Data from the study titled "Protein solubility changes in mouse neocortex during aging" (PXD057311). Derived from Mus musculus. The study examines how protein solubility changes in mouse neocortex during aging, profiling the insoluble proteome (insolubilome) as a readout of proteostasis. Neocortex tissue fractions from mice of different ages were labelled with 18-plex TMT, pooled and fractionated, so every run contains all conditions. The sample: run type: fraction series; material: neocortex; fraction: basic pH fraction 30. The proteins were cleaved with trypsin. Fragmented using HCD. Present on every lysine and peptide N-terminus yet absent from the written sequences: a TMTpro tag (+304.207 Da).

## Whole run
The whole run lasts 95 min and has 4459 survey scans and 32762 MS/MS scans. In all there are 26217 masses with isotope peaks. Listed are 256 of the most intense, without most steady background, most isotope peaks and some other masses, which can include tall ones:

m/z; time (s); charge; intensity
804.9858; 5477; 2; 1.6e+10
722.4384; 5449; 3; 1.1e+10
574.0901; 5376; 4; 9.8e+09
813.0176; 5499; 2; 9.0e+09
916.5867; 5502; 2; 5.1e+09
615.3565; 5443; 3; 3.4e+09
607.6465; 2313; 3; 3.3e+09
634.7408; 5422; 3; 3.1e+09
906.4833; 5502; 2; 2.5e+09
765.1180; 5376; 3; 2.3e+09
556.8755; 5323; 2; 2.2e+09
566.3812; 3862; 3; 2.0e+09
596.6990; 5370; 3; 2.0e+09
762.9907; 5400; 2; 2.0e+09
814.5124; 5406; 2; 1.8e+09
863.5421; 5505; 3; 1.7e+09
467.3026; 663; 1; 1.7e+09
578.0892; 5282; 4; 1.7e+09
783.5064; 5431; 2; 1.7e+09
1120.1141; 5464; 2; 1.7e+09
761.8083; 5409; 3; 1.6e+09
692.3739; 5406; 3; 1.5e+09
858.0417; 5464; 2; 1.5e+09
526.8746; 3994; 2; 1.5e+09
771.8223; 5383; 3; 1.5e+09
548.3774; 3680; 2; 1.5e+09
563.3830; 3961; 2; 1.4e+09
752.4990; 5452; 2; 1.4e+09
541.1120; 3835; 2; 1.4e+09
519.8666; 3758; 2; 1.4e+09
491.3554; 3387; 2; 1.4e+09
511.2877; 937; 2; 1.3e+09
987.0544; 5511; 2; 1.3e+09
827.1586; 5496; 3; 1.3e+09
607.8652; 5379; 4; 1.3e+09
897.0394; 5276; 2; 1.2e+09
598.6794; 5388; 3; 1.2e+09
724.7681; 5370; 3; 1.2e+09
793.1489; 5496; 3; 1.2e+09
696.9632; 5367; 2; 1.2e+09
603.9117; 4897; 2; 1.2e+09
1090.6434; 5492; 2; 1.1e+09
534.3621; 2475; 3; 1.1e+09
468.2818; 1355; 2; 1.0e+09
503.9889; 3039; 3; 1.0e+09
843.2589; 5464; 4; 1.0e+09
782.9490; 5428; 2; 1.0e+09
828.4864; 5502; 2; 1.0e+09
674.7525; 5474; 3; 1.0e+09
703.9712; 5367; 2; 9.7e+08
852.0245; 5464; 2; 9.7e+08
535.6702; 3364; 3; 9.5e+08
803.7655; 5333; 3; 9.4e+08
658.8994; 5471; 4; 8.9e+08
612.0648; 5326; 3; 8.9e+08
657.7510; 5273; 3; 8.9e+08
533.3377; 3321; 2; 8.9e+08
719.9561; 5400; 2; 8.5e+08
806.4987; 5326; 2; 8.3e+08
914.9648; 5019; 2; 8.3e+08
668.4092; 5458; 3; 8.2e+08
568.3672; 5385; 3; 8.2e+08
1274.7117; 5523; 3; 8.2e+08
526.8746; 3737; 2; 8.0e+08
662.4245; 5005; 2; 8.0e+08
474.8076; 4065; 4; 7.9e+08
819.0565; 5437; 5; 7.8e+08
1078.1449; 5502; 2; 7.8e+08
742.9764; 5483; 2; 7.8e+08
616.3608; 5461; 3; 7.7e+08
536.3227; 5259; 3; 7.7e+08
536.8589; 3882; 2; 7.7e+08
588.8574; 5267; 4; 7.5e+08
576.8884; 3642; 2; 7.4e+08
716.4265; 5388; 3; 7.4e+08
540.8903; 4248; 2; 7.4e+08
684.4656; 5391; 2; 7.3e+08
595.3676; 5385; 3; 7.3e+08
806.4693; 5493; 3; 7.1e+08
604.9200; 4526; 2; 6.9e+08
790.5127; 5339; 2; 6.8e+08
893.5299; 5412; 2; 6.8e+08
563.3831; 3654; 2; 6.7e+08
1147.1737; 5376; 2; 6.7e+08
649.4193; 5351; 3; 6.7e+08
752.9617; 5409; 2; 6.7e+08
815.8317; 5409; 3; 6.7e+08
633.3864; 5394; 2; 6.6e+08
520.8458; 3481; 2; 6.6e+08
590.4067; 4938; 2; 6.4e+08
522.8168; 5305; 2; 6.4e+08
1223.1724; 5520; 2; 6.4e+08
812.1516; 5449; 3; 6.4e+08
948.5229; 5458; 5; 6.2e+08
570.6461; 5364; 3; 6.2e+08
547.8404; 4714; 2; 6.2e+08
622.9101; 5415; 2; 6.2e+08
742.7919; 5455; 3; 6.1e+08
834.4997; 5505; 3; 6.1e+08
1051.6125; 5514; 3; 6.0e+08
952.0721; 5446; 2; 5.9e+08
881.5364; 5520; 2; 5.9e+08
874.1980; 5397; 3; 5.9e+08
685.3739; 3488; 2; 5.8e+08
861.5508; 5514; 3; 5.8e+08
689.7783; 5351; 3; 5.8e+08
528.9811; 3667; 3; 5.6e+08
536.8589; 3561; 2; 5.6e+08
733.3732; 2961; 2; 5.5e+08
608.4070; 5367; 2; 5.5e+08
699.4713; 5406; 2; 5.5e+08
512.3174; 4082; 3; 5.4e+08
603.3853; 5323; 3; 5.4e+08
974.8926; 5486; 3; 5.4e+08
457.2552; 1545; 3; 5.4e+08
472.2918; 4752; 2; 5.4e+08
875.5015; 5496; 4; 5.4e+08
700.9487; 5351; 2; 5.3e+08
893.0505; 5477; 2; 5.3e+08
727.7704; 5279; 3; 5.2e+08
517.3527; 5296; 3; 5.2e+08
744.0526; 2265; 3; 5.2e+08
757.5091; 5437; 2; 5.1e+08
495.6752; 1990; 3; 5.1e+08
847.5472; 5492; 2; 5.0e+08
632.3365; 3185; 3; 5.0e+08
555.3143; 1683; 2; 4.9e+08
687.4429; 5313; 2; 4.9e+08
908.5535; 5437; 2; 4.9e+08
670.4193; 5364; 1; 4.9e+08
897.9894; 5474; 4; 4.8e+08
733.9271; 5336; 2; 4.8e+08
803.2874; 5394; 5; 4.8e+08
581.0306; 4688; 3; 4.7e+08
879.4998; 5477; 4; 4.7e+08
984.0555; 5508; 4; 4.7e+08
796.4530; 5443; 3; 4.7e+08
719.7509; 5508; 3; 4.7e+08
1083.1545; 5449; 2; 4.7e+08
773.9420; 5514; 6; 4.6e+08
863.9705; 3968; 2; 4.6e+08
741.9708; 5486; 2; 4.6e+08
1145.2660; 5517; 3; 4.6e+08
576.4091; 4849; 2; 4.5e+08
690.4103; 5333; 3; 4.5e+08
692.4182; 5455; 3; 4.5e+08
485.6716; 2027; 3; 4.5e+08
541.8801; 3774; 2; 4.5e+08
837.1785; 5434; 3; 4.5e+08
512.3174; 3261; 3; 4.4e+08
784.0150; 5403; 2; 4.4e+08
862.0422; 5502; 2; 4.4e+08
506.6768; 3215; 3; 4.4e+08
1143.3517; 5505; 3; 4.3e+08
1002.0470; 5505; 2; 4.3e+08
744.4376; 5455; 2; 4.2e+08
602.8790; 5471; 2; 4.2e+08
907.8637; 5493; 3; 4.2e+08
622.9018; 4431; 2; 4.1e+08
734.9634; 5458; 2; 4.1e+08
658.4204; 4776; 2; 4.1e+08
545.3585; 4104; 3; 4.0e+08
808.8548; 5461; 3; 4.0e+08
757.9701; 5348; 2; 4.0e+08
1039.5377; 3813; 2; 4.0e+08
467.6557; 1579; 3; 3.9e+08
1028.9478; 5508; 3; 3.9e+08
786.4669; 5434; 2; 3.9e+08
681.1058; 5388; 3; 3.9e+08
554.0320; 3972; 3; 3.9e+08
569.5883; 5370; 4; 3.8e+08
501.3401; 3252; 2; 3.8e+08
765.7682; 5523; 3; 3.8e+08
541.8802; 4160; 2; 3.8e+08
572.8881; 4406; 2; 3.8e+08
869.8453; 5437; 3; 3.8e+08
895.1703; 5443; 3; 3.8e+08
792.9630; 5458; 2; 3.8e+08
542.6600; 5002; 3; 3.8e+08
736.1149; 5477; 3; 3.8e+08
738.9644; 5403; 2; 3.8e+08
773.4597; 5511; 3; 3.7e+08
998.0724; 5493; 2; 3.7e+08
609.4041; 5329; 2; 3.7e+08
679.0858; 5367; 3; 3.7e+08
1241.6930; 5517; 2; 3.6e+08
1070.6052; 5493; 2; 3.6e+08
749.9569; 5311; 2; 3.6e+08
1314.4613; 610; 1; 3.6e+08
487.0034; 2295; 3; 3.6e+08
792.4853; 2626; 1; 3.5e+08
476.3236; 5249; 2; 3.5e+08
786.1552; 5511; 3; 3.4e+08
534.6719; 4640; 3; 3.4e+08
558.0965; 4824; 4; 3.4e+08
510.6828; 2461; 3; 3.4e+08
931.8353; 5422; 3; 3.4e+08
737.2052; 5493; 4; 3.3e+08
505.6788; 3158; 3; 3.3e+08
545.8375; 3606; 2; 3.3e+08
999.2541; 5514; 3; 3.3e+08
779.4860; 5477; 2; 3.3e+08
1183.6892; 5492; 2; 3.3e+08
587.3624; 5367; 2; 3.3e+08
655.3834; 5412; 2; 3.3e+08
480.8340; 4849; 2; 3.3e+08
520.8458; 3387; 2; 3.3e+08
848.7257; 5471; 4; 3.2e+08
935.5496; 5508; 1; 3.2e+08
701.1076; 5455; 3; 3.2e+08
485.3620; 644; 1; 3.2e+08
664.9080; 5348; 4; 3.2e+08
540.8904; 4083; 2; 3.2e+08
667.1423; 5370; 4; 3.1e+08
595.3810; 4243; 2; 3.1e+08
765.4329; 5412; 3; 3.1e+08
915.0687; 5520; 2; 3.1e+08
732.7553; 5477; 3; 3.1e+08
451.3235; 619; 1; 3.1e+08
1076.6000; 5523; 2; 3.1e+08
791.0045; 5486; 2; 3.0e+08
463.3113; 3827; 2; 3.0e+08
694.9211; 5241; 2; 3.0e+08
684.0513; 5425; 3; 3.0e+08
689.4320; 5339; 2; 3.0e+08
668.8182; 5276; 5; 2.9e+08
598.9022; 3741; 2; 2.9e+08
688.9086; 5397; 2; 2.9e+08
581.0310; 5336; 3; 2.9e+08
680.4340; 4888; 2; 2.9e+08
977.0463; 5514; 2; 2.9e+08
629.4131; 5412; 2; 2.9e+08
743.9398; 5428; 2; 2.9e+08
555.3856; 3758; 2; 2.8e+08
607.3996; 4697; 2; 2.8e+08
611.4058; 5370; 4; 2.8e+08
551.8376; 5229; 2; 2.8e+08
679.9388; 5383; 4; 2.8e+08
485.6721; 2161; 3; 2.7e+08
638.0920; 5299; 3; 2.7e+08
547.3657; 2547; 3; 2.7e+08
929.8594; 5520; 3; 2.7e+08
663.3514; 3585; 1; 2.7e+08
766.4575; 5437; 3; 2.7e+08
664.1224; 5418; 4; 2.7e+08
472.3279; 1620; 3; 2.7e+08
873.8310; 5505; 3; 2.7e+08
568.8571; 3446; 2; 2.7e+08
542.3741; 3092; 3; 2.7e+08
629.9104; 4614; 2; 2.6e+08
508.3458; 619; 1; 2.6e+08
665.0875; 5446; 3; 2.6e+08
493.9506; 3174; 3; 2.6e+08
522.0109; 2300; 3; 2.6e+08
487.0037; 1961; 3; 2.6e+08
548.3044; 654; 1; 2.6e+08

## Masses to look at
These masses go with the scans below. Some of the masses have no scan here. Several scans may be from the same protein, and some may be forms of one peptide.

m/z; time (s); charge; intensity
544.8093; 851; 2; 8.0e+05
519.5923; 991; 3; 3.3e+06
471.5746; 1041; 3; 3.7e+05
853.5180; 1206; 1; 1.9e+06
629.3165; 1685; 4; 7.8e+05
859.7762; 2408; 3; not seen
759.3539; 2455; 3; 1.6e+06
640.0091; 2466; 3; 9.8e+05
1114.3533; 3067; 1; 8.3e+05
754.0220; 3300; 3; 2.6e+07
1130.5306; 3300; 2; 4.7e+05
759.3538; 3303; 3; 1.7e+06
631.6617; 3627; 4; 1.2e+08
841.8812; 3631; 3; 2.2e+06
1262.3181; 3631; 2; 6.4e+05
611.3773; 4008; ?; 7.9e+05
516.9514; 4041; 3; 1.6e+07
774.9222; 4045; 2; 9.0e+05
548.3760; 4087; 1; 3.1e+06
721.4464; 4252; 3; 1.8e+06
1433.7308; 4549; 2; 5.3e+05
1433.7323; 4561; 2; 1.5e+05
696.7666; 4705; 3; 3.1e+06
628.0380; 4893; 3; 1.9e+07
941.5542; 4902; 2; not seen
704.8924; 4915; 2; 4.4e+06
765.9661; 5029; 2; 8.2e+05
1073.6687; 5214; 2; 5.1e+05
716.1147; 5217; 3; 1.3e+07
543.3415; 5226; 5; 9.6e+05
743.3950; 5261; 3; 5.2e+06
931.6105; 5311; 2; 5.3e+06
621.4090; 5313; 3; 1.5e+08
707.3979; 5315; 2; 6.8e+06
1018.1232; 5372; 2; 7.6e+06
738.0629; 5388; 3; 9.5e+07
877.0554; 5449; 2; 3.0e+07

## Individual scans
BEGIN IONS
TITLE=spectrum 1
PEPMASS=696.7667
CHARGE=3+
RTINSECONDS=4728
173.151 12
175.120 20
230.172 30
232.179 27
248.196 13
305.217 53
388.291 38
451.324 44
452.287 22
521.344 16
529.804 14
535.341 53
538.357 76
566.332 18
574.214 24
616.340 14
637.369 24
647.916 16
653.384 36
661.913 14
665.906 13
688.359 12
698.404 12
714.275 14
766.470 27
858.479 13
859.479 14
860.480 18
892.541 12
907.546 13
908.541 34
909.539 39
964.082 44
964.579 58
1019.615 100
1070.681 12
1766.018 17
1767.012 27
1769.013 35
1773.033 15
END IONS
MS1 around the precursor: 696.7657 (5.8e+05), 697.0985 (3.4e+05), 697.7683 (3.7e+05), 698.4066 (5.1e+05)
Call: FNAKPGVIDSK
Match probability: 0.99
Fragment ions:
mz,ion
305.217,cleaved tag
451.324,y1
452.287,b1
535.341,b4²⁺
538.357,y2
566.332,b2
637.369,b3
653.384,y3
661.913,b7²⁺
766.470,y4
1019.615,y7

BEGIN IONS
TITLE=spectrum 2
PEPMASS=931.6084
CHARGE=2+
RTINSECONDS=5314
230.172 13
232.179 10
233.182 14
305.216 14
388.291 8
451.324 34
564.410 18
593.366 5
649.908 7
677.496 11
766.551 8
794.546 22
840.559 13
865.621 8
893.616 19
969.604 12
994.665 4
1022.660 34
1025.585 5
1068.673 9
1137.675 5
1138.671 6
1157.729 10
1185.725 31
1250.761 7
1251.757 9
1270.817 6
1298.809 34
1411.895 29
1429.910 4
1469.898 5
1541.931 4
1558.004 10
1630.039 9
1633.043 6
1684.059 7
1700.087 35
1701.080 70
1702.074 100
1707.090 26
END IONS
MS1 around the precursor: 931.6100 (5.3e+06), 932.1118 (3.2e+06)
Call: GKVEYLLK
Match probability: 0.99
Fragment ions:
mz,ion
305.216,cleaved tag
451.324,y1
564.410,y2
593.366,b5²⁺
649.908,b6²⁺
677.496,y3
766.551,a2
794.546,b2
840.559,y4
865.621,a3
893.616,b3
969.604,y5
994.665,a4
1022.660,b4
1068.673,y6
1157.729,a5
1185.725,b5
1270.817,a6
1298.809,b6
1411.895,b7

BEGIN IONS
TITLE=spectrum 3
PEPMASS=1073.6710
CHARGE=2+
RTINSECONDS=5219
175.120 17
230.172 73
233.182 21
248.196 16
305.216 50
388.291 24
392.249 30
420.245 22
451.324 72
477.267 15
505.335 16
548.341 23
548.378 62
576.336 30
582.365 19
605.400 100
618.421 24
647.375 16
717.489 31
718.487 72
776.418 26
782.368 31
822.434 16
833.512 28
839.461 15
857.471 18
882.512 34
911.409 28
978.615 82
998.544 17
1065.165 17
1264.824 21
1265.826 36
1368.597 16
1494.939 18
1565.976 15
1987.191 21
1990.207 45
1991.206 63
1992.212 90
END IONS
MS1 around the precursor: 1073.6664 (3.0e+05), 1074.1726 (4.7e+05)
Call: SILVKDTQAMK
Match probability: 0.99
Fragment ions:
mz,ion
305.216,cleaved tag
392.249,b1
451.324,y1
505.335,b2
582.365,y2
618.421,b3
717.489,b4
882.512,y5
1264.824,b6

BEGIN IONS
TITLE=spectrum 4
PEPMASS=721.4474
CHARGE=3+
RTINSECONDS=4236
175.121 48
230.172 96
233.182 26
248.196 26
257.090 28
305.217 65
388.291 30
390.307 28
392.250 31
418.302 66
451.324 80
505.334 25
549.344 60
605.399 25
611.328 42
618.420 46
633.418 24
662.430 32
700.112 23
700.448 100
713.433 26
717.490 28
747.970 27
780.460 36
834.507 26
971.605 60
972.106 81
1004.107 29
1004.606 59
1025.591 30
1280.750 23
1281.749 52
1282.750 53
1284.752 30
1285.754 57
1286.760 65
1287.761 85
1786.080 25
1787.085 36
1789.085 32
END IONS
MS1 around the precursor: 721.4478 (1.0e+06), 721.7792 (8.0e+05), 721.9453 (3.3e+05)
Compared with scan 3, this peptide measures about 15.99 Da heavier. Shared peaks include scan 3's b1, b2, b3, b4 and y1.
Call: SILVKDTQAM(+15.99)K
Match probability: 0.90
Fragment ions:
mz,ion
305.217,cleaved tag
392.250,b1
451.324,y1
505.334,b2
605.399,y3-CH4SO
618.420,b3
700.112,parent-CH4SO³⁺
717.490,b4
834.507,y5-CH4SO

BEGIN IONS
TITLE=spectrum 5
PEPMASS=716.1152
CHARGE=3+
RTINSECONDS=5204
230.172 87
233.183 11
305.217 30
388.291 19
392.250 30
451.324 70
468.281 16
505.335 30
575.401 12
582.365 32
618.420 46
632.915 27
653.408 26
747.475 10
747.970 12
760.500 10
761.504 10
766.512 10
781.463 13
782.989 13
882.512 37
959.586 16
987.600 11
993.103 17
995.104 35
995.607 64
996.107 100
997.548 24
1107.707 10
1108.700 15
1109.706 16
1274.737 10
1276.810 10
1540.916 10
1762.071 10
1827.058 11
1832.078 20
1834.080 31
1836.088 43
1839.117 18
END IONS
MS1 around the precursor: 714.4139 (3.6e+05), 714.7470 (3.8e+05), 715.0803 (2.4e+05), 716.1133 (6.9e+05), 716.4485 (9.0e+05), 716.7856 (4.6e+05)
The same neutral mass as scan 3, in a different charge state and at about the same time. The peaks in common include scan 3's b1, b2, b3, y1, y2 and y5.
Call: SILVKDTQAMK
Match probability: 0.99
Fragment ions:
mz,ion
305.217,cleaved tag
392.250,b1
451.324,y1
505.335,b2
575.401,b5²⁺
582.365,y2
618.420,b3
632.915,b6²⁺
653.408,y3
747.475,b8²⁺
760.500,internal-LVKD
781.463,y4
782.989,b9²⁺
882.512,y5
997.548,y6

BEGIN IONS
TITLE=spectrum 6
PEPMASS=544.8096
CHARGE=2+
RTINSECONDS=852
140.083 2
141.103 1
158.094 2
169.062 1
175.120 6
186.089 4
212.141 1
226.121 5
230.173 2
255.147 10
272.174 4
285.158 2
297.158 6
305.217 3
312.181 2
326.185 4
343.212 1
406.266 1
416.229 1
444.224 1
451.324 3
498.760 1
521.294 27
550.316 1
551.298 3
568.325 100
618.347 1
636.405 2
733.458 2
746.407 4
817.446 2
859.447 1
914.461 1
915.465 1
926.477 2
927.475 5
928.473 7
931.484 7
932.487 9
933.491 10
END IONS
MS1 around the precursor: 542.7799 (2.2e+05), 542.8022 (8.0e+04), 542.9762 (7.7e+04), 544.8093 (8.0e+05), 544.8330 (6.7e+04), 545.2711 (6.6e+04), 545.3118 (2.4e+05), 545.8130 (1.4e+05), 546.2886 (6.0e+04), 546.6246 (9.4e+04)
Call: TDPQAPR
Match probability: 0.99
Fragment ions:
mz,ion
158.094,y1-NH3
175.120,y1
226.121,internal-PQ
255.147,y2-NH3
272.174,y2
297.158,internal-PQA
305.217,cleaved tag
326.185,y3-NH3
343.212,y3
406.266,b1
521.294,b2
551.298,y5-NH3
568.325,y5
618.347,b3
746.407,b4
817.446,b5

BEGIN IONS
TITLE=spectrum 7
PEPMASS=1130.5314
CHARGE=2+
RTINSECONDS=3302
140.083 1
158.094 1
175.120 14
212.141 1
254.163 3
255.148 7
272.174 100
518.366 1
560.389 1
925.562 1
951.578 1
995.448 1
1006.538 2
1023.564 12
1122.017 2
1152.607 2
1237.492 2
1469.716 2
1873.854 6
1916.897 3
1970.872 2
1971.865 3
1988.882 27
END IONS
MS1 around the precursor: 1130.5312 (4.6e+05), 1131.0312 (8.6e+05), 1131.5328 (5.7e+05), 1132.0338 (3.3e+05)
Call: VRGQYDEMGESMADDPR
Match probability: 0.90
Fragment ions:
mz,ion
158.094,y1-NH3
175.120,y1
254.163,y2-H2O
255.148,y2-NH3
272.174,y2
560.389,b2
1006.538,b6-NH3
1023.564,b6
1122.017,parent-NH3²⁺
1152.607,b7
1237.492,y11
1469.716,b10
1873.854,b14
1970.872,b15-H2O
1971.865,b15-NH3
1988.882,b15

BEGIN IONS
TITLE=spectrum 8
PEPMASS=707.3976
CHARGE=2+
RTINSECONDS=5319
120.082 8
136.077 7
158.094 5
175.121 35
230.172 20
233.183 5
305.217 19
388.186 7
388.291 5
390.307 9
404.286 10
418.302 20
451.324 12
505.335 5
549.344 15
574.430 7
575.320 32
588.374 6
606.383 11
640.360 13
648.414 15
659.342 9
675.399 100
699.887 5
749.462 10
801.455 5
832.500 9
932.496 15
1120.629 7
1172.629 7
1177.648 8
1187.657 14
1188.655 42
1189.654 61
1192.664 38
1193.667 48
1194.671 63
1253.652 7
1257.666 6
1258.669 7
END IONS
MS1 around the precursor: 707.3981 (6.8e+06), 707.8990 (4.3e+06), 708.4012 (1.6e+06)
Call: LMVTM(+15.99)LTER
Match probability: 0.99
Fragment ions:
mz,ion
158.094,y1-NH3
175.121,y1
305.217,cleaved tag
388.186,y3-NH3
390.307,a1
418.302,b1
549.344,b2
648.414,b3
675.399,parent-CH4SO²⁺
749.462,b4
801.455,y7-CH4SO
832.500,b5-CH4SO
932.496,y8-CH4SO

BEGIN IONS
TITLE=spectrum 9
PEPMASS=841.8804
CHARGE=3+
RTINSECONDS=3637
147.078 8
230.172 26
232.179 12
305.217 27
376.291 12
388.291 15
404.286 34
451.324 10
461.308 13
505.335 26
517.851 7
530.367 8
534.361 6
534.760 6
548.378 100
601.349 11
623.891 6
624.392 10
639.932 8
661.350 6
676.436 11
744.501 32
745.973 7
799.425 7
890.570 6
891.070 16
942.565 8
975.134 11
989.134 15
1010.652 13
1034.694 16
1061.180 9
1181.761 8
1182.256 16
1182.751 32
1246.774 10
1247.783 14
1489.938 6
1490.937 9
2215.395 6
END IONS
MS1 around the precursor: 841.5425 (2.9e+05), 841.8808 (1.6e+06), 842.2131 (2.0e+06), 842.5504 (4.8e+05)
Call: VTPKPDTKPVPK
Match probability: 0.99
Fragment ions:
mz,ion
305.217,cleaved tag
376.291,a1
404.286,b1
451.324,y1
505.335,b2
517.851,b4²⁺
530.367,y2-H2O
534.361,internal-TK
548.378,y2
623.891,b6²⁺
744.501,y4
890.570,b8²⁺
942.565,internal-PDTKPV
1034.694,b4
1246.774,b6
1247.783,b6 M+1
1489.938,y8
1490.937,y8 M+1

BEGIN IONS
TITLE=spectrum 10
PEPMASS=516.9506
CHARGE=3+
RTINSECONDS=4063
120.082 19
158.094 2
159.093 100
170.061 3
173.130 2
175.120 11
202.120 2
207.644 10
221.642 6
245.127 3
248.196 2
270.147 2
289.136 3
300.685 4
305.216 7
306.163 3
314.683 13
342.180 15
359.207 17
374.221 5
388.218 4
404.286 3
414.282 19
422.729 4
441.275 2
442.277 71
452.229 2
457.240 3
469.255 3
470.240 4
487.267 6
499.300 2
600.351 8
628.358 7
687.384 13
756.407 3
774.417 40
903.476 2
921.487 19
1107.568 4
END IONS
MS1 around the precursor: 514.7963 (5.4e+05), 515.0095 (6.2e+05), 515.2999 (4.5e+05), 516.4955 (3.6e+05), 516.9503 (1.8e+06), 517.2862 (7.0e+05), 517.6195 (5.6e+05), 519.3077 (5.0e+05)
Call: HWFSSLQPSR
Match probability: 0.99
Fragment ions:
mz,ion
120.082,imm. F
158.094,y1-NH3
159.093,imm. W
175.120,y1
221.642,b1²⁺
245.127,y2-NH3
305.216,cleaved tag
314.683,b2²⁺
342.180,y3-NH3
359.207,y3
388.218,b3²⁺
414.282,a1
422.729,b4-H2O²⁺
442.277,b1
469.255,y4-H2O
470.240,y4-NH3
487.267,y4
600.351,y5
628.358,b2
687.384,y6
756.407,y7-H2O
774.417,y7
903.476,y8-H2O
921.487,y8
1107.568,y9

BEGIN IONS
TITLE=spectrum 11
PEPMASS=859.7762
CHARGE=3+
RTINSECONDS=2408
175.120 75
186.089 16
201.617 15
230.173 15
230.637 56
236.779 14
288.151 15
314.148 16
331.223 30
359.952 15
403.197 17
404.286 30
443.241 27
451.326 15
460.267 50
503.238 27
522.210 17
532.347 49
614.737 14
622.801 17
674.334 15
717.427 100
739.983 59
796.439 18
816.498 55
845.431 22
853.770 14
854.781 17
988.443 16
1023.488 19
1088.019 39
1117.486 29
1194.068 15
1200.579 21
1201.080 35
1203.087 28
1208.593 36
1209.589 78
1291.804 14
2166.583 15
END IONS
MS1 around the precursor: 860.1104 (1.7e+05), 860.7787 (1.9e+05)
Call: VQGQVSQQGQVEAEETDERR
Match probability: 0.99
Fragment ions:
mz,ion
175.120,y1
186.089,internal-QG
230.637,y3²⁺
288.151,y4²⁺
314.148,internal-QGQ
331.223,y2
403.197,y6²⁺
404.286,b1
443.241,y3-NH3
460.267,y3
503.238,y8²⁺
532.347,b2
717.427,b4
816.498,b5
853.770,parent-H2O³⁺
988.443,y8-NH3
1023.488,y18²⁺
1117.486,y9-NH3

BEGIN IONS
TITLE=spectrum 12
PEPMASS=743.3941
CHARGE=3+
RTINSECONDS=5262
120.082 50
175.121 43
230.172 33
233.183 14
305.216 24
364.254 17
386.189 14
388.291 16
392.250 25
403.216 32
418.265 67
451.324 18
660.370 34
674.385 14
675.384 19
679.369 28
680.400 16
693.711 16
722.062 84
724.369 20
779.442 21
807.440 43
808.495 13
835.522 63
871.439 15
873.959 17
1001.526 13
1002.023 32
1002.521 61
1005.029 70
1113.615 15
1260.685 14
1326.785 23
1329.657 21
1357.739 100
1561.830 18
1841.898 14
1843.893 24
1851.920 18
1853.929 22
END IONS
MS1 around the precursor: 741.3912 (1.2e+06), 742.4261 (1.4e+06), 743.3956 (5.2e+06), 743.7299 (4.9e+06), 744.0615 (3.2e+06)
Call: SM(+15.99)QGFPFYDKPMR
Match probability: 0.99
Fragment ions:
mz,ion
120.082,imm. F
175.121,y1
305.216,cleaved tag
364.254,a1
386.189,y3-NH3
392.250,b1
403.216,y3
418.265,y4²⁺
660.370,b4-CH4SO
679.369,y8²⁺
722.062,parent-CH4SO³⁺
724.369,b4
807.440,b5-CH4SO
835.522,y4
871.439,b5
1113.615,y6
1260.685,y7
1329.657,b9-CH4SO
1357.739,y8
1561.830,y10

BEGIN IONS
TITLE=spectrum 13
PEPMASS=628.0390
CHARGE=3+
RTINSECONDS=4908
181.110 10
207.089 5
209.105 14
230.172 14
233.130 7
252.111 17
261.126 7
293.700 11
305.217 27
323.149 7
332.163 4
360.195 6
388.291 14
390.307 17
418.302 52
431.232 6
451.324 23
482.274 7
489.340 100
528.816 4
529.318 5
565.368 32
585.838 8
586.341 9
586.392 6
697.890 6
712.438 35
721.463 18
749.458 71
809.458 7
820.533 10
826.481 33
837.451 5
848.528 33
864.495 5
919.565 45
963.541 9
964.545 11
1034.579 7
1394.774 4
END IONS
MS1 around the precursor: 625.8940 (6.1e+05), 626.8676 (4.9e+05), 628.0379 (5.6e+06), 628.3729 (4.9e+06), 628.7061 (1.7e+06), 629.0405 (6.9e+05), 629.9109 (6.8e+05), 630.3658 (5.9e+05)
Call: IAPYVAHNFNK
Match probability: 0.99
Fragment ions:
mz,ion
181.110,internal-AH-CO
209.105,internal-AH
233.130,internal-PY-CO
252.111,internal-HN
261.126,internal-PY
305.217,cleaved tag
323.149,internal-AHN
332.163,internal-APY
360.195,internal-PYV
390.307,a1
418.302,b1
431.232,internal-APYV
451.324,y1
482.274,y5²⁺
489.340,b2
528.816,b7²⁺
529.318,b7²⁺ M+1
565.368,y2
585.838,b8²⁺
586.341,b8²⁺ M+1
586.392,b3
712.438,y3
721.463,a4
749.458,b4
809.458,y4-NH3
820.533,a5
826.481,y4
848.528,b5
919.565,b6
963.541,y5
964.545,y5 M+1
1034.579,y6

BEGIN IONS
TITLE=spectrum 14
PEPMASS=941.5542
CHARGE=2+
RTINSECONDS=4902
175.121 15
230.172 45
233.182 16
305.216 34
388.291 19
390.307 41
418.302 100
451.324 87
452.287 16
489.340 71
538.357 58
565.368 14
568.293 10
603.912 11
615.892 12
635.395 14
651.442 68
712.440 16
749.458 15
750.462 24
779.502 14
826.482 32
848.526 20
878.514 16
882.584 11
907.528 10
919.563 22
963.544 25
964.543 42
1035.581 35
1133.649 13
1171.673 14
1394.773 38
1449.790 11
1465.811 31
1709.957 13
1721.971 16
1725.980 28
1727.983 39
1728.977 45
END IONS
Same neutral mass as scan 13, in a different charge state and at about the same time. The peaks in common include that scan's b4, b5, b6, y1, y2, y3, y4 and y5.
Call: IAPYVAHNFNK
Match probability: 0.99
Fragment ions:
mz,ion
305.216,cleaved tag
390.307,a1
418.302,b1
451.324,y1
489.340,b2
565.368,y2
568.293,internal-PYVAH
712.440,y3
749.458,b4
826.482,y4
848.526,b5
919.563,b6
963.544,y5
1133.649,y7

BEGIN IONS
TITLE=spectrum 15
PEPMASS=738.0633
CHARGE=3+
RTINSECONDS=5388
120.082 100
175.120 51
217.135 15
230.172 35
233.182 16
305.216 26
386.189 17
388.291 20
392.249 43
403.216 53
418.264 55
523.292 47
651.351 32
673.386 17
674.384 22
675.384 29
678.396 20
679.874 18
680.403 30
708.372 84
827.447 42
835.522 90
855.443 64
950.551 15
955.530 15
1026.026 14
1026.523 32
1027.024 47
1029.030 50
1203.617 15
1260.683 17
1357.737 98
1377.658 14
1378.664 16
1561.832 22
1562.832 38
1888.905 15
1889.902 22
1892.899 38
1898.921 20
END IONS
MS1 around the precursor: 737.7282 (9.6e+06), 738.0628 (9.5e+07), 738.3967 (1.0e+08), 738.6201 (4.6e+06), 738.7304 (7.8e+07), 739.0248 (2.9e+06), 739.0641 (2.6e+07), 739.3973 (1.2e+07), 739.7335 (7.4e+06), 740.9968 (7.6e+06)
Against scan 12, the neutral mass is about 15.99 Da lighter. Shared peaks include that scan's b1, y1, y3, y4, y4²⁺, y7, y8 and y10. Moved by the same mass: scan 12's b4 to 708.372, b5 to 855.443.
Call: SMQGFPFYDKPMR
Match probability: 0.99
Fragment ions:
mz,ion
120.082,imm. F
175.120,y1
305.216,cleaved tag
386.189,y3-NH3
392.249,b1
403.216,y3
418.264,y4²⁺
523.292,b2
651.351,b3
708.372,b4
827.447,a5
835.522,y4
855.443,b5
950.551,y5
955.530,internal-PFYDK
1260.683,y7
1357.737,y8
1377.658,b9
1378.664,b9 M+1
1561.832,y10
1562.832,y10 M+1

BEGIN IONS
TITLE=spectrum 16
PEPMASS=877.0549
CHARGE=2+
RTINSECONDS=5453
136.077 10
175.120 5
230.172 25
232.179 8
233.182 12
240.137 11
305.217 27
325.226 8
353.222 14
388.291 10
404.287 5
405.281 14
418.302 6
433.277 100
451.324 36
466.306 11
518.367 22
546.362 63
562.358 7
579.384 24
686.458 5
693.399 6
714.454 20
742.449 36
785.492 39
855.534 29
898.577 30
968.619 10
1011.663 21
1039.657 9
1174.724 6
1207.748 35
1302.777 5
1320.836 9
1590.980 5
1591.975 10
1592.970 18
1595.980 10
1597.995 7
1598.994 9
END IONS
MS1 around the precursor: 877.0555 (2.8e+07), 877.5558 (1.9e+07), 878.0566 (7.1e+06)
Call: QLPAAILYQK
Match probability: 0.99
Fragment ions:
mz,ion
136.077,imm. Y
240.137,internal-PAA
305.217,cleaved tag
353.222,internal-LPAA
405.281,a1
433.277,b1
451.324,y1
466.306,internal-PAAIL
518.367,a2
546.362,b2
562.358,y2-NH3
579.384,y2
686.458,a4
714.454,b4
742.449,y3
785.492,b5
855.534,y4
898.577,b6
968.619,y5
1011.663,b7
1039.657,y6
1174.724,b8
1207.748,y8
1302.777,b9
1320.836,y9

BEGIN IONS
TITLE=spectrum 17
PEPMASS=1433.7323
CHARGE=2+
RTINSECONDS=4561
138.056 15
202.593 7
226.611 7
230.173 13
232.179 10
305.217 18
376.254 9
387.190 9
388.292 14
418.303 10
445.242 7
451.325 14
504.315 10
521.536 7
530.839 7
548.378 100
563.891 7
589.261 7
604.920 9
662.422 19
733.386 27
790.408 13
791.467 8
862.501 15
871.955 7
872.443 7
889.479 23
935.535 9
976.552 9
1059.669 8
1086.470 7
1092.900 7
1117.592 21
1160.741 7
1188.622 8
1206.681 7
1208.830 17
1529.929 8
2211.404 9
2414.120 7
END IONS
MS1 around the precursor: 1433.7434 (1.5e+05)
Call: AQGGDGVLDATGEEANTNAENPK
Match probability: 0.99
Fragment ions:
mz,ion
305.217,cleaved tag
376.254,b1
451.325,y1
504.315,b2
548.378,y2
662.422,y3
733.386,b5
790.408,b6
791.467,y4
862.501,y5
889.479,b7
976.552,y6
1117.592,b9
1188.622,b10

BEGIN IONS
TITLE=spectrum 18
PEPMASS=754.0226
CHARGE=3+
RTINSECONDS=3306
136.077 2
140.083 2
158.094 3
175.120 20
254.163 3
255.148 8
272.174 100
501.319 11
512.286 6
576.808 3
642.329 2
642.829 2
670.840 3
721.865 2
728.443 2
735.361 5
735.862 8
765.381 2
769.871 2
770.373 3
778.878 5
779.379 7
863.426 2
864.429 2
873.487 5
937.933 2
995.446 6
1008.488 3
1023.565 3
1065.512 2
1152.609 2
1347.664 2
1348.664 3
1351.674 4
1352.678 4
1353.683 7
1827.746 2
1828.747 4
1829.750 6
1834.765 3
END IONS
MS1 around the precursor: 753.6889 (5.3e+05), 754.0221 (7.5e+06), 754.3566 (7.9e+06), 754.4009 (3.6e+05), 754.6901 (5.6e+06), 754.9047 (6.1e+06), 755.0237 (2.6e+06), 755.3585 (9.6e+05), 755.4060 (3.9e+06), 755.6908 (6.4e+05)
The same neutral mass as scan 7, in a different charge state and at about the same time. Recurring here: scan 7's b6, b7, y1 and y2.
Call: VRGQYDEMGESMADDPR
Match probability: 0.99
Fragment ions:
mz,ion
136.077,imm. Y
158.094,y1-NH3
175.120,y1
254.163,y2-H2O
255.148,y2-NH3
272.174,y2
512.286,b6²⁺
576.808,b7²⁺
642.329,b8²⁺
642.829,b8²⁺ M+1
670.840,b9²⁺
728.443,b4-NH3
735.361,b10²⁺
735.862,b10²⁺ M+1
769.871,b11-H2O²⁺
770.373,b11-H2O²⁺ M+1
778.878,b11²⁺
779.379,b11²⁺ M+1
1023.565,b6
1152.609,b7
Likely interfering peptide: SEDSGLDGVVAR (2+), giving y5 501.319, y9 873.487, b7 1008.488, b8 1065.512

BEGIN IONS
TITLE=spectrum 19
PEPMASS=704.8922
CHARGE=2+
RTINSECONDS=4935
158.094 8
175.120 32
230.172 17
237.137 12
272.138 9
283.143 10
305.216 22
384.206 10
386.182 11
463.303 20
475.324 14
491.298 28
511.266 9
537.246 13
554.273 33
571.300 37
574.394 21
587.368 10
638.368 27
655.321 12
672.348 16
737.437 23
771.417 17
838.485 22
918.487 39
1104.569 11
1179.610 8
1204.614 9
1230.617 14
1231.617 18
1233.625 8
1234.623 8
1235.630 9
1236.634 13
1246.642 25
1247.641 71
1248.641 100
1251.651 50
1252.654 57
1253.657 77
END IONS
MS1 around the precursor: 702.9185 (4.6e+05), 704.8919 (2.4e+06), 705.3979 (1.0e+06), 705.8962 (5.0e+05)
Call: WFVTPANNR
Match probability: 0.99
Fragment ions:
mz,ion
158.094,y1-NH3
175.120,y1
272.138,y2-NH3
283.143,internal-PAN
305.216,cleaved tag
386.182,y3-NH3
463.303,a1
491.298,b1
554.273,y5-NH3
571.300,y5
638.368,b2
655.321,y6-NH3
672.348,y6
737.437,b3
771.417,y7
838.485,b4
918.487,y8

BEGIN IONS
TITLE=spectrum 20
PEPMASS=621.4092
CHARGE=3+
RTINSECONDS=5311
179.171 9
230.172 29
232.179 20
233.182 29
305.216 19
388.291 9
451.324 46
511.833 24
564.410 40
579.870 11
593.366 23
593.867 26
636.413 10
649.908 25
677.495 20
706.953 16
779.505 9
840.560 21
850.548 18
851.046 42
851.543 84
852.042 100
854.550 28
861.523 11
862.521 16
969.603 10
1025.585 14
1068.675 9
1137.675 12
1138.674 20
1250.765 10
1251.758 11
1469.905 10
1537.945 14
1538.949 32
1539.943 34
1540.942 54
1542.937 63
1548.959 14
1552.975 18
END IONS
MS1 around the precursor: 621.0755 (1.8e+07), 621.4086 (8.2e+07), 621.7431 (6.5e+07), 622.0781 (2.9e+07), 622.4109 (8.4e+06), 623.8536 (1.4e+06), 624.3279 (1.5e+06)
The same neutral mass as scan 2, in a different charge state and at about the same time. Recurring here: scan 2's b5²⁺, b6²⁺, y1, y2, y3, y4, y5 and y6.
Call: GKVEYLLK
Match probability: 0.99
Fragment ions:
mz,ion
305.216,cleaved tag
451.324,y1
511.833,b4²⁺
564.410,y2
593.366,b5²⁺
593.867,b5²⁺ M+1
649.908,b6²⁺
677.495,y3
840.560,y4
969.603,y5
1068.675,y6

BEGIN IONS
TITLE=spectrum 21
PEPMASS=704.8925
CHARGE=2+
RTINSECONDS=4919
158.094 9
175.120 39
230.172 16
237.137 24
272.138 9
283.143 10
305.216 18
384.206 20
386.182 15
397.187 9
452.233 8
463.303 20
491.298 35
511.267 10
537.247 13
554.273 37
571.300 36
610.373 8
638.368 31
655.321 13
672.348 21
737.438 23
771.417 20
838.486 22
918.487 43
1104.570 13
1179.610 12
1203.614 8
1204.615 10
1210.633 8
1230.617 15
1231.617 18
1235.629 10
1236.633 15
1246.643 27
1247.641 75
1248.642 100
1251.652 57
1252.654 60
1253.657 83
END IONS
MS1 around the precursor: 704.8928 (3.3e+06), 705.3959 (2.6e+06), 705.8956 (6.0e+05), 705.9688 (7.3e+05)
Same precursor as scan 19 and at about the same time. The peaks in common include that scan's b2, b3, b4, y1, y5, y6, y7 and y8.
Call: WFVTPANNR
Match probability: 0.99
Fragment ions:
mz,ion
158.094,y1-NH3
175.120,y1
272.138,y2-NH3
283.143,internal-PAN
305.216,cleaved tag
386.182,y3-NH3
397.187,internal-PANN
463.303,a1
491.298,b1
554.273,y5-NH3
571.300,y5
610.373,a2
638.368,b2
655.321,y6-NH3
672.348,y6
737.438,b3
771.417,y7
838.486,b4
918.487,y8

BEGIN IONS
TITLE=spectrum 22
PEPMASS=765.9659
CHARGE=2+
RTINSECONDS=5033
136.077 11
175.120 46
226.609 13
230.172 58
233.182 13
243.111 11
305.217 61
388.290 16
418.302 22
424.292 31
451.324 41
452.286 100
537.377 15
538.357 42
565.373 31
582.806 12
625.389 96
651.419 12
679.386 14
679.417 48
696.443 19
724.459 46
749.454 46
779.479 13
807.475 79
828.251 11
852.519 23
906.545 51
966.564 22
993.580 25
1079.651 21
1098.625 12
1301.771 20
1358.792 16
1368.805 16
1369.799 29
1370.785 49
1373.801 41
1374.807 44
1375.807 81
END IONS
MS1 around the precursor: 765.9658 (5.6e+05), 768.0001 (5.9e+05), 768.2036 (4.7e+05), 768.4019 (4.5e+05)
Call: FLNQVSSK
Match probability: 0.99
Fragment ions:
mz,ion
243.111,internal-NQ
305.217,cleaved tag
424.292,a1
451.324,y1
452.286,b1
537.377,a2
538.357,y2
565.373,b2
625.389,y3
651.419,a3
679.417,b3
724.459,y4
779.479,a4
807.475,b4
852.519,y5
906.545,b5
966.564,y6
993.580,b6
1079.651,y7

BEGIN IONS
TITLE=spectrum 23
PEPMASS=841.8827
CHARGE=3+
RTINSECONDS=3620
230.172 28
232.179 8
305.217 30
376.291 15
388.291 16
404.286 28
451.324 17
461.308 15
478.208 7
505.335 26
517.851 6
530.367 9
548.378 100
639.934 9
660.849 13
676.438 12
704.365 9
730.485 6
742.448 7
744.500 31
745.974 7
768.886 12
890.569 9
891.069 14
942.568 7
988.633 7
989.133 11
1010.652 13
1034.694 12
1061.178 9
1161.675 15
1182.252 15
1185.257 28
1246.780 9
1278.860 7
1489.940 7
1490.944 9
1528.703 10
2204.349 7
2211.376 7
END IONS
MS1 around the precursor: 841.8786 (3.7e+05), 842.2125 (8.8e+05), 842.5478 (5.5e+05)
The same precursor as scan 9 and at about the same time. Recurring here: that scan's b4, b4²⁺, b6, b8²⁺, y1, y2, y4 and y8.
Call: VTPKPDTKPVPK
Match probability: 0.99
Fragment ions:
mz,ion
305.217,cleaved tag
376.291,a1
404.286,b1
451.324,y1
505.335,b2
517.851,b4²⁺
530.367,y2-H2O
548.378,y2
730.485,internal-TKPV
742.448,internal-PKPD
744.500,y4
890.569,b8²⁺
891.069,b8²⁺ M+1
942.568,internal-PDTKPV
988.633,b10²⁺
989.133,b10²⁺ M+1
1034.694,b4
1246.780,b6
1489.940,y8
1490.944,y8 M+1

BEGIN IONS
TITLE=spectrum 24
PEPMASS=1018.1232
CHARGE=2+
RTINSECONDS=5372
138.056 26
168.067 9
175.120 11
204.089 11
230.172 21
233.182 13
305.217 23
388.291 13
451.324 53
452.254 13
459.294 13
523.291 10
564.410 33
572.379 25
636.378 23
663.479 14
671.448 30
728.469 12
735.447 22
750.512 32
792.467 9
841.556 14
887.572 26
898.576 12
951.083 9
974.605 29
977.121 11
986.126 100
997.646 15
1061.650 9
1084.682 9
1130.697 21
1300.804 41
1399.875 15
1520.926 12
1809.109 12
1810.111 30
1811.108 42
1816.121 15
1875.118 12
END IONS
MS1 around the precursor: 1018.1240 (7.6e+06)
Call: M(+15.99)ALVGLGVSHSVLK
Match probability: 0.99
Fragment ions:
mz,ion
305.217,cleaved tag
451.324,y1
452.254,b1
459.294,b2-CH4SO
523.291,b2
564.410,y2
572.379,b3-CH4SO
636.378,b3
663.479,y3
671.448,b4-CH4SO
728.469,b5-CH4SO
735.447,b4
750.512,y4
792.467,b5
841.556,b6-CH4SO
887.572,y5
898.576,b7-CH4SO
974.605,y6
986.126,parent-CH4SO²⁺
997.646,b8-CH4SO
1061.650,b8
1084.682,b9-CH4SO
1130.697,y8
1300.804,y10
1399.875,y11
1520.926,b13-CH4SO

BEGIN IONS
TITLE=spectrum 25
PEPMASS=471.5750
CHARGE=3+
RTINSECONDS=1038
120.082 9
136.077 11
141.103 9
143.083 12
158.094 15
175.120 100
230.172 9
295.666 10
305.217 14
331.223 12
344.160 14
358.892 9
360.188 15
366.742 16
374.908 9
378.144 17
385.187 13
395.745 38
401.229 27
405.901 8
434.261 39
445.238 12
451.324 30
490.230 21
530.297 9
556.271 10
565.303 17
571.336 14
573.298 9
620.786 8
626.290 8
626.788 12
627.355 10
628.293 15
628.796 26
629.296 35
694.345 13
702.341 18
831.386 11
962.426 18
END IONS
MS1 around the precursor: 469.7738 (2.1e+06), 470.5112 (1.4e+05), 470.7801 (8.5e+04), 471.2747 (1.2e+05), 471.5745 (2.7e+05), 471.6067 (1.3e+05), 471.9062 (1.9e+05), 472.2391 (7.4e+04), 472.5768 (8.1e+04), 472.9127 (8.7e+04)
Call: EMEEQMRR
Match probability: 0.99
Fragment ions:
mz,ion
158.094,y1-NH3
175.120,y1
295.666,y4²⁺
305.217,cleaved tag
331.223,y2
360.188,y5²⁺
434.261,b1
445.238,y3-NH3
490.230,y7²⁺
565.303,b2
573.298,y4-NH3
694.345,b3
702.341,y5-NH3
831.386,y6-NH3
962.426,y7-NH3

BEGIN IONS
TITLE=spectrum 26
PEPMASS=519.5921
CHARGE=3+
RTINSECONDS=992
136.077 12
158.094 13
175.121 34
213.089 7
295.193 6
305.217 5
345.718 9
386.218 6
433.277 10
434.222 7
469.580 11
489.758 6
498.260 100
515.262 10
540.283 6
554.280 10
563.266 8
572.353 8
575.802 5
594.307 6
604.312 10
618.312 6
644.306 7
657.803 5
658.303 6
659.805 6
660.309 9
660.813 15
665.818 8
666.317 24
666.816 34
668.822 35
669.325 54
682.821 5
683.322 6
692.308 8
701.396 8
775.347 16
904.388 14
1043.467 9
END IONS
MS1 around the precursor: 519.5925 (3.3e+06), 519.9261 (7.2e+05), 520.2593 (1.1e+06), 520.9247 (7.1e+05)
Call: QREM(+15.99)EEQMR
Match probability: 0.95
Fragment ions:
mz,ion
158.094,y1-NH3
175.121,y1
295.193,b2²⁺
305.217,cleaved tag
433.277,b1
434.222,y3
498.260,parent-CH4SO³⁺
563.266,y4
572.353,b2-NH3
682.821,b8-H2O²⁺
683.322,b8-NH3²⁺
692.308,y5
701.396,b3-NH3
775.347,y6-CH4SO
904.388,y7-CH4SO

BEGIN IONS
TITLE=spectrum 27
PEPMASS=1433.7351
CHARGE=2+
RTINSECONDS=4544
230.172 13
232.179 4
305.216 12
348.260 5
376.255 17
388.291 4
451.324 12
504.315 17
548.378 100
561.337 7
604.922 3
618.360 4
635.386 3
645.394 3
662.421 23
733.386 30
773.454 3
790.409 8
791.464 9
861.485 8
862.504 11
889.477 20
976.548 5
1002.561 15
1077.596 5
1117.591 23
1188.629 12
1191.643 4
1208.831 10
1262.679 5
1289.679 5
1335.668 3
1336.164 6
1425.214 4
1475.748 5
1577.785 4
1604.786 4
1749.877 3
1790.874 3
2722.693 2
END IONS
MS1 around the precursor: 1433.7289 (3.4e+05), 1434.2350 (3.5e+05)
Same precursor as scan 17 and at about the same time. The peaks in common include scan 17's b9, b10, y1, y2, y3, y4, y5 and y6.
Call: AQGGDGVLDATGEEANTNAENPK
Match probability: 0.99
Fragment ions:
mz,ion
305.216,cleaved tag
348.260,a1
376.255,b1
451.324,y1
504.315,b2
548.378,y2
561.337,b3
618.360,b4
645.394,y3-NH3
662.421,y3
733.386,b5
773.454,y4-H2O
790.409,b6
791.464,y4
861.485,a7
862.504,y5
889.477,b7
976.548,y6
1002.561,b8
1077.596,y7
1117.591,b9
1188.629,b10
1191.643,y8
1262.679,y9
1289.679,b11
1425.214,parent-NH3²⁺
1475.748,b13
1577.785,y12
1604.786,b14
1749.877,y14

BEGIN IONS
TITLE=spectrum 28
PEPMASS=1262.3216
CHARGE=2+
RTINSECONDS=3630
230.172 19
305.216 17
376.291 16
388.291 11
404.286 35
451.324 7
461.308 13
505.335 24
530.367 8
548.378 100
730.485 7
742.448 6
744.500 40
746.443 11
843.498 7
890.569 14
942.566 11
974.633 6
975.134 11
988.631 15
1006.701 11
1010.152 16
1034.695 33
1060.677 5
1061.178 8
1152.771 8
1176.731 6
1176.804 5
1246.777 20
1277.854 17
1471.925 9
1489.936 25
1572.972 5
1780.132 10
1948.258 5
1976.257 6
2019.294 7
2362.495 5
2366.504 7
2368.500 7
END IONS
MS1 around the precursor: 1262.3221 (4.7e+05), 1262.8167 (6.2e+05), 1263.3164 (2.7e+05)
Same neutral mass as scan 23, in a different charge state and at about the same time. The peaks in common include that scan's b4, b6, b8²⁺, b10²⁺, y1, y2, y4 and y8.
Call: VTPKPDTKPVPK
Match probability: 0.99
Fragment ions:
mz,ion
305.216,cleaved tag
376.291,a1
404.286,b1
451.324,y1
505.335,b2
530.367,y2-H2O
548.378,y2
730.485,internal-TKPV
742.448,internal-PKPD
744.500,y4
746.443,internal-KPDT
843.498,internal-PKPDT
890.569,b8²⁺
942.566,internal-PDTKPV
988.631,b10²⁺
1006.701,a4
1010.152,y10²⁺
1034.695,b4
1060.677,y11²⁺
1061.178,y11²⁺ M+1
1176.804,y5
1246.777,b6
1277.854,y6
1471.925,y8-H2O
1489.936,y8
1780.132,b8
1948.258,a10
1976.257,b10
2019.294,y10

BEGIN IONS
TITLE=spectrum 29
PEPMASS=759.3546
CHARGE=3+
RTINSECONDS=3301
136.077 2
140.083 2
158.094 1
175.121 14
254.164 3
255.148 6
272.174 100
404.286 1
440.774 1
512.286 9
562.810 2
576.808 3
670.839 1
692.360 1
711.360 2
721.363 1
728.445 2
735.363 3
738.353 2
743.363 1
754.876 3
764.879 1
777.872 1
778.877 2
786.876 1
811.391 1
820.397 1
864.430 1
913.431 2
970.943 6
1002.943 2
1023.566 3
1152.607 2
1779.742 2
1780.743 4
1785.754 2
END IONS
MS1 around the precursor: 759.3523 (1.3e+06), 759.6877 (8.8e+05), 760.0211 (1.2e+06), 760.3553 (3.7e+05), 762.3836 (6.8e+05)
Compared with scan 7, this peptide measures about 15.99 Da heavier. Recurring here: that scan's b6, b7, y1 and y2.
Call: VRGQYDEMGESM(+15.99)ADDPR
Match probability: 0.95
Competing matches: VRGQYDEM(+15.99)GESMADDPR [0.05]
Fragment ions for the first candidate:
mz,ion
136.077,imm. Y
158.094,y1-NH3
175.121,y1
254.164,y2-H2O
255.148,y2-NH3
272.174,y2
404.286,b1
512.286,b6²⁺
576.808,b7²⁺
670.839,b9²⁺
728.445,b4-NH3
735.363,b10²⁺
778.877,b11²⁺
1002.943,b15²⁺
1023.566,b6
1152.607,b7

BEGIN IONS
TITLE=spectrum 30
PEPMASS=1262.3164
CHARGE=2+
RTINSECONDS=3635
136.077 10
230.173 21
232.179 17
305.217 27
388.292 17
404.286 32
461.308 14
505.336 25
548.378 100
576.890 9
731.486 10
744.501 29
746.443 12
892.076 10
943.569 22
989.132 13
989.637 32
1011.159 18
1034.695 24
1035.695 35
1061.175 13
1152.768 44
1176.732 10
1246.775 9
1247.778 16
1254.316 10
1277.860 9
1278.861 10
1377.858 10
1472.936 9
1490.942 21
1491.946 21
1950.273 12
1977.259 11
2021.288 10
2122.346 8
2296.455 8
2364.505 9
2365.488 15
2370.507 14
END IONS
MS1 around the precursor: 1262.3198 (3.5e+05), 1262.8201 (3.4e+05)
The same neutral mass as scan 9, in a different charge state and at about the same time. Shared peaks include that scan's b1, b2, b4, b6, y2 and y4.
Call: VTPKPDTKPVPK
Match probability: 0.99
Fragment ions:
mz,ion
305.217,cleaved tag
404.286,b1
505.336,b2
548.378,y2
744.501,y4
746.443,internal-KPDT
1034.695,b4
1246.775,b6
1277.860,y6
1278.861,y6 M+1

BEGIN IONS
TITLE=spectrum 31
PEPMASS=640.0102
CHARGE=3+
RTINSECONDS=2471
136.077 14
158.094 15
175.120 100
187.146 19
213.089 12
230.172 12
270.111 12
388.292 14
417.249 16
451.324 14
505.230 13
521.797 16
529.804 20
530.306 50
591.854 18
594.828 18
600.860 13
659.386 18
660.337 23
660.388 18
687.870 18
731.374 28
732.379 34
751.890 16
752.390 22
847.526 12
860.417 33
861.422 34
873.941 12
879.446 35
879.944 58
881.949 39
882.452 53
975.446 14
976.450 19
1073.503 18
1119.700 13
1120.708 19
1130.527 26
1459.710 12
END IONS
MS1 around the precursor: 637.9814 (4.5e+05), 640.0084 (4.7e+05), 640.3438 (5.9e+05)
Call: RGSALGPDEAGGELER
Match probability: 0.90
Fragment ions:
mz,ion
158.094,y1-NH3
175.120,y1
270.111,internal-GPD
417.249,y3
529.804,b8²⁺
659.386,b4-NH3
660.337,y6
731.374,y7
860.417,y8
861.422,y8 M+1
975.446,y9

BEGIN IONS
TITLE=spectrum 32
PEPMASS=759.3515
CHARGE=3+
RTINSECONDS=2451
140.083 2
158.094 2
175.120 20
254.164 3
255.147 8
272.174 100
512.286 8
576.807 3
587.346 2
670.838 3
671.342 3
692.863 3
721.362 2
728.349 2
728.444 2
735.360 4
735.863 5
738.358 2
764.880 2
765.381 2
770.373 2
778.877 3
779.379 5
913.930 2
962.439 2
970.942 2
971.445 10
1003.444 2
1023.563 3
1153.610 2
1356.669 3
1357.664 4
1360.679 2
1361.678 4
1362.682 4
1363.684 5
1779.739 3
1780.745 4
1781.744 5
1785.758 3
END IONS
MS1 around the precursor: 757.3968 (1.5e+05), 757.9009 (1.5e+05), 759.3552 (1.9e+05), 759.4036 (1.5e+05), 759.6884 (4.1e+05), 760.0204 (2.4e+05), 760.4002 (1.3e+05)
Same precursor as scan 29, but 14 min earlier. Recurring here: that scan's b6, b6²⁺, b7²⁺, b9²⁺, b10²⁺, b11²⁺, y1 and y2.
Call: VRGQYDEMGESM(+15.99)ADDPR
Match probability: 0.90
Fragment ions:
mz,ion
158.094,y1-NH3
175.120,y1
254.164,y2-H2O
255.147,y2-NH3
272.174,y2
512.286,b6²⁺
576.807,b7²⁺
670.838,b9²⁺
671.342,b9²⁺ M+1
728.444,b4-NH3
735.360,b10²⁺
735.863,b10²⁺ M+1
778.877,b11²⁺
779.379,b11²⁺ M+1
1023.563,b6

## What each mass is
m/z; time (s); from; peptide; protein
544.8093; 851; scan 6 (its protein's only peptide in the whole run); TDPQAPR; Acad10 (rests on one peptide)
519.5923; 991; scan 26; QREM(+15.99)EEQMR; Sfpq
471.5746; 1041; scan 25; EMEEQMRR; Sfpq
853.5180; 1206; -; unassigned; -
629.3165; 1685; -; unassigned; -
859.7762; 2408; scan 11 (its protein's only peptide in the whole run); VQGQVSQQGQVEAEETDERR; Leng1 (rests on one peptide)
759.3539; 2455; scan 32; VRGQYDEMGESM(+15.99)ADDPR; Pclo
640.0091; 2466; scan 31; RGSALGPDEAGGELER; Ppfia3
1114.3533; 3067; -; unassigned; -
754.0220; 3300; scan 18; VRGQYDEMGESMADDPR; Pclo
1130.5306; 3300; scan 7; VRGQYDEMGESMADDPR; Pclo
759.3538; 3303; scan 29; VRGQYDEMGESM(+15.99)ADDPR (site uncertain); Pclo
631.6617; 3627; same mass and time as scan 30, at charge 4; VTPKPDTKPVPK; Pclo
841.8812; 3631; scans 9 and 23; VTPKPDTKPVPK; Pclo
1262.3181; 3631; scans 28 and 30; VTPKPDTKPVPK; Pclo
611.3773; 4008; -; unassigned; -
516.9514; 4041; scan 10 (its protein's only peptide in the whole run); HWFSSLQPSR; Snap47 (rests on one peptide)
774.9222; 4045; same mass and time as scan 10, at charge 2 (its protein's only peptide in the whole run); HWFSSLQPSR; Snap47 (rests on one peptide)
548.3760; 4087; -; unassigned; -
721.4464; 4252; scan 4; SILVKDTQAM(+15.99)K; Pc
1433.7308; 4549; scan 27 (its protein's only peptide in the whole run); AQGGDGVLDATGEEANTNAENPK; Dhx57 (rests on one peptide)
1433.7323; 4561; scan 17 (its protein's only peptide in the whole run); AQGGDGVLDATGEEANTNAENPK; Dhx57 (rests on one peptide)
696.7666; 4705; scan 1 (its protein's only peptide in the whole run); FNAKPGVIDSK; Dlg2 (rests on one peptide)
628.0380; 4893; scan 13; IAPYVAHNFNK; Pc
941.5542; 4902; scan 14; IAPYVAHNFNK; Pc
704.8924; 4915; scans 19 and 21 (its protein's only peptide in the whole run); WFVTPANNR; Tbr1 (rests on one peptide)
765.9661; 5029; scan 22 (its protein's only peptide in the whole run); FLNQVSSK; Setmar (rests on one peptide)
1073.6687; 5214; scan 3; SILVKDTQAMK; Pc
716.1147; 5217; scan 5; SILVKDTQAMK; Pc
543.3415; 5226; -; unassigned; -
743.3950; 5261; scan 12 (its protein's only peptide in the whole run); SM(+15.99)QGFPFYDKPMR; Snrpa (rests on one peptide)
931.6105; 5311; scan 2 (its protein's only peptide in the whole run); GKVEYLLK; Cbx1 (rests on one peptide)
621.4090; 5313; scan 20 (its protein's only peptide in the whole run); GKVEYLLK; Cbx1 (rests on one peptide)
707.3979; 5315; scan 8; LMVTM(+15.99)LTER; Ppfia3
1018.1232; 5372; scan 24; M(+15.99)ALVGLGVSHSVLK; Uqcrc2
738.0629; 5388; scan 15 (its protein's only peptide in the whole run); SMQGFPFYDKPMR; Snrpa (rests on one peptide)
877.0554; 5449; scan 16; QLPAAILYQK; Pclo

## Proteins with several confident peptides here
- Scans 3, 4, 5, 13 and 14: 2 peptides of Pyruvate carboxylase, mitochondrial (Pc, Q05920). These scans cover residues 590-600 and 1086-1096 of its 1178 residues.
- Scans 7, 9, 16, 18, 23, 28, 29, 30 and 32: 3 peptides of Protein piccolo (Pclo, Q9QYX7). These scans cover residues 800-811, 3348-3364 and 4106-4115 of its 5068 residues.
- Scans 8 and 31: 2 peptides of Liprin-alpha-3 (Ppfia3, P60469). These scans cover residues 15-39 of its 1194 residues.
- Scans 25 and 26: 2 peptides of Splicing factor, proline- and glutamine-rich (Sfpq, Q8VIJ6). These scans cover residues 574-583 of its 699 residues.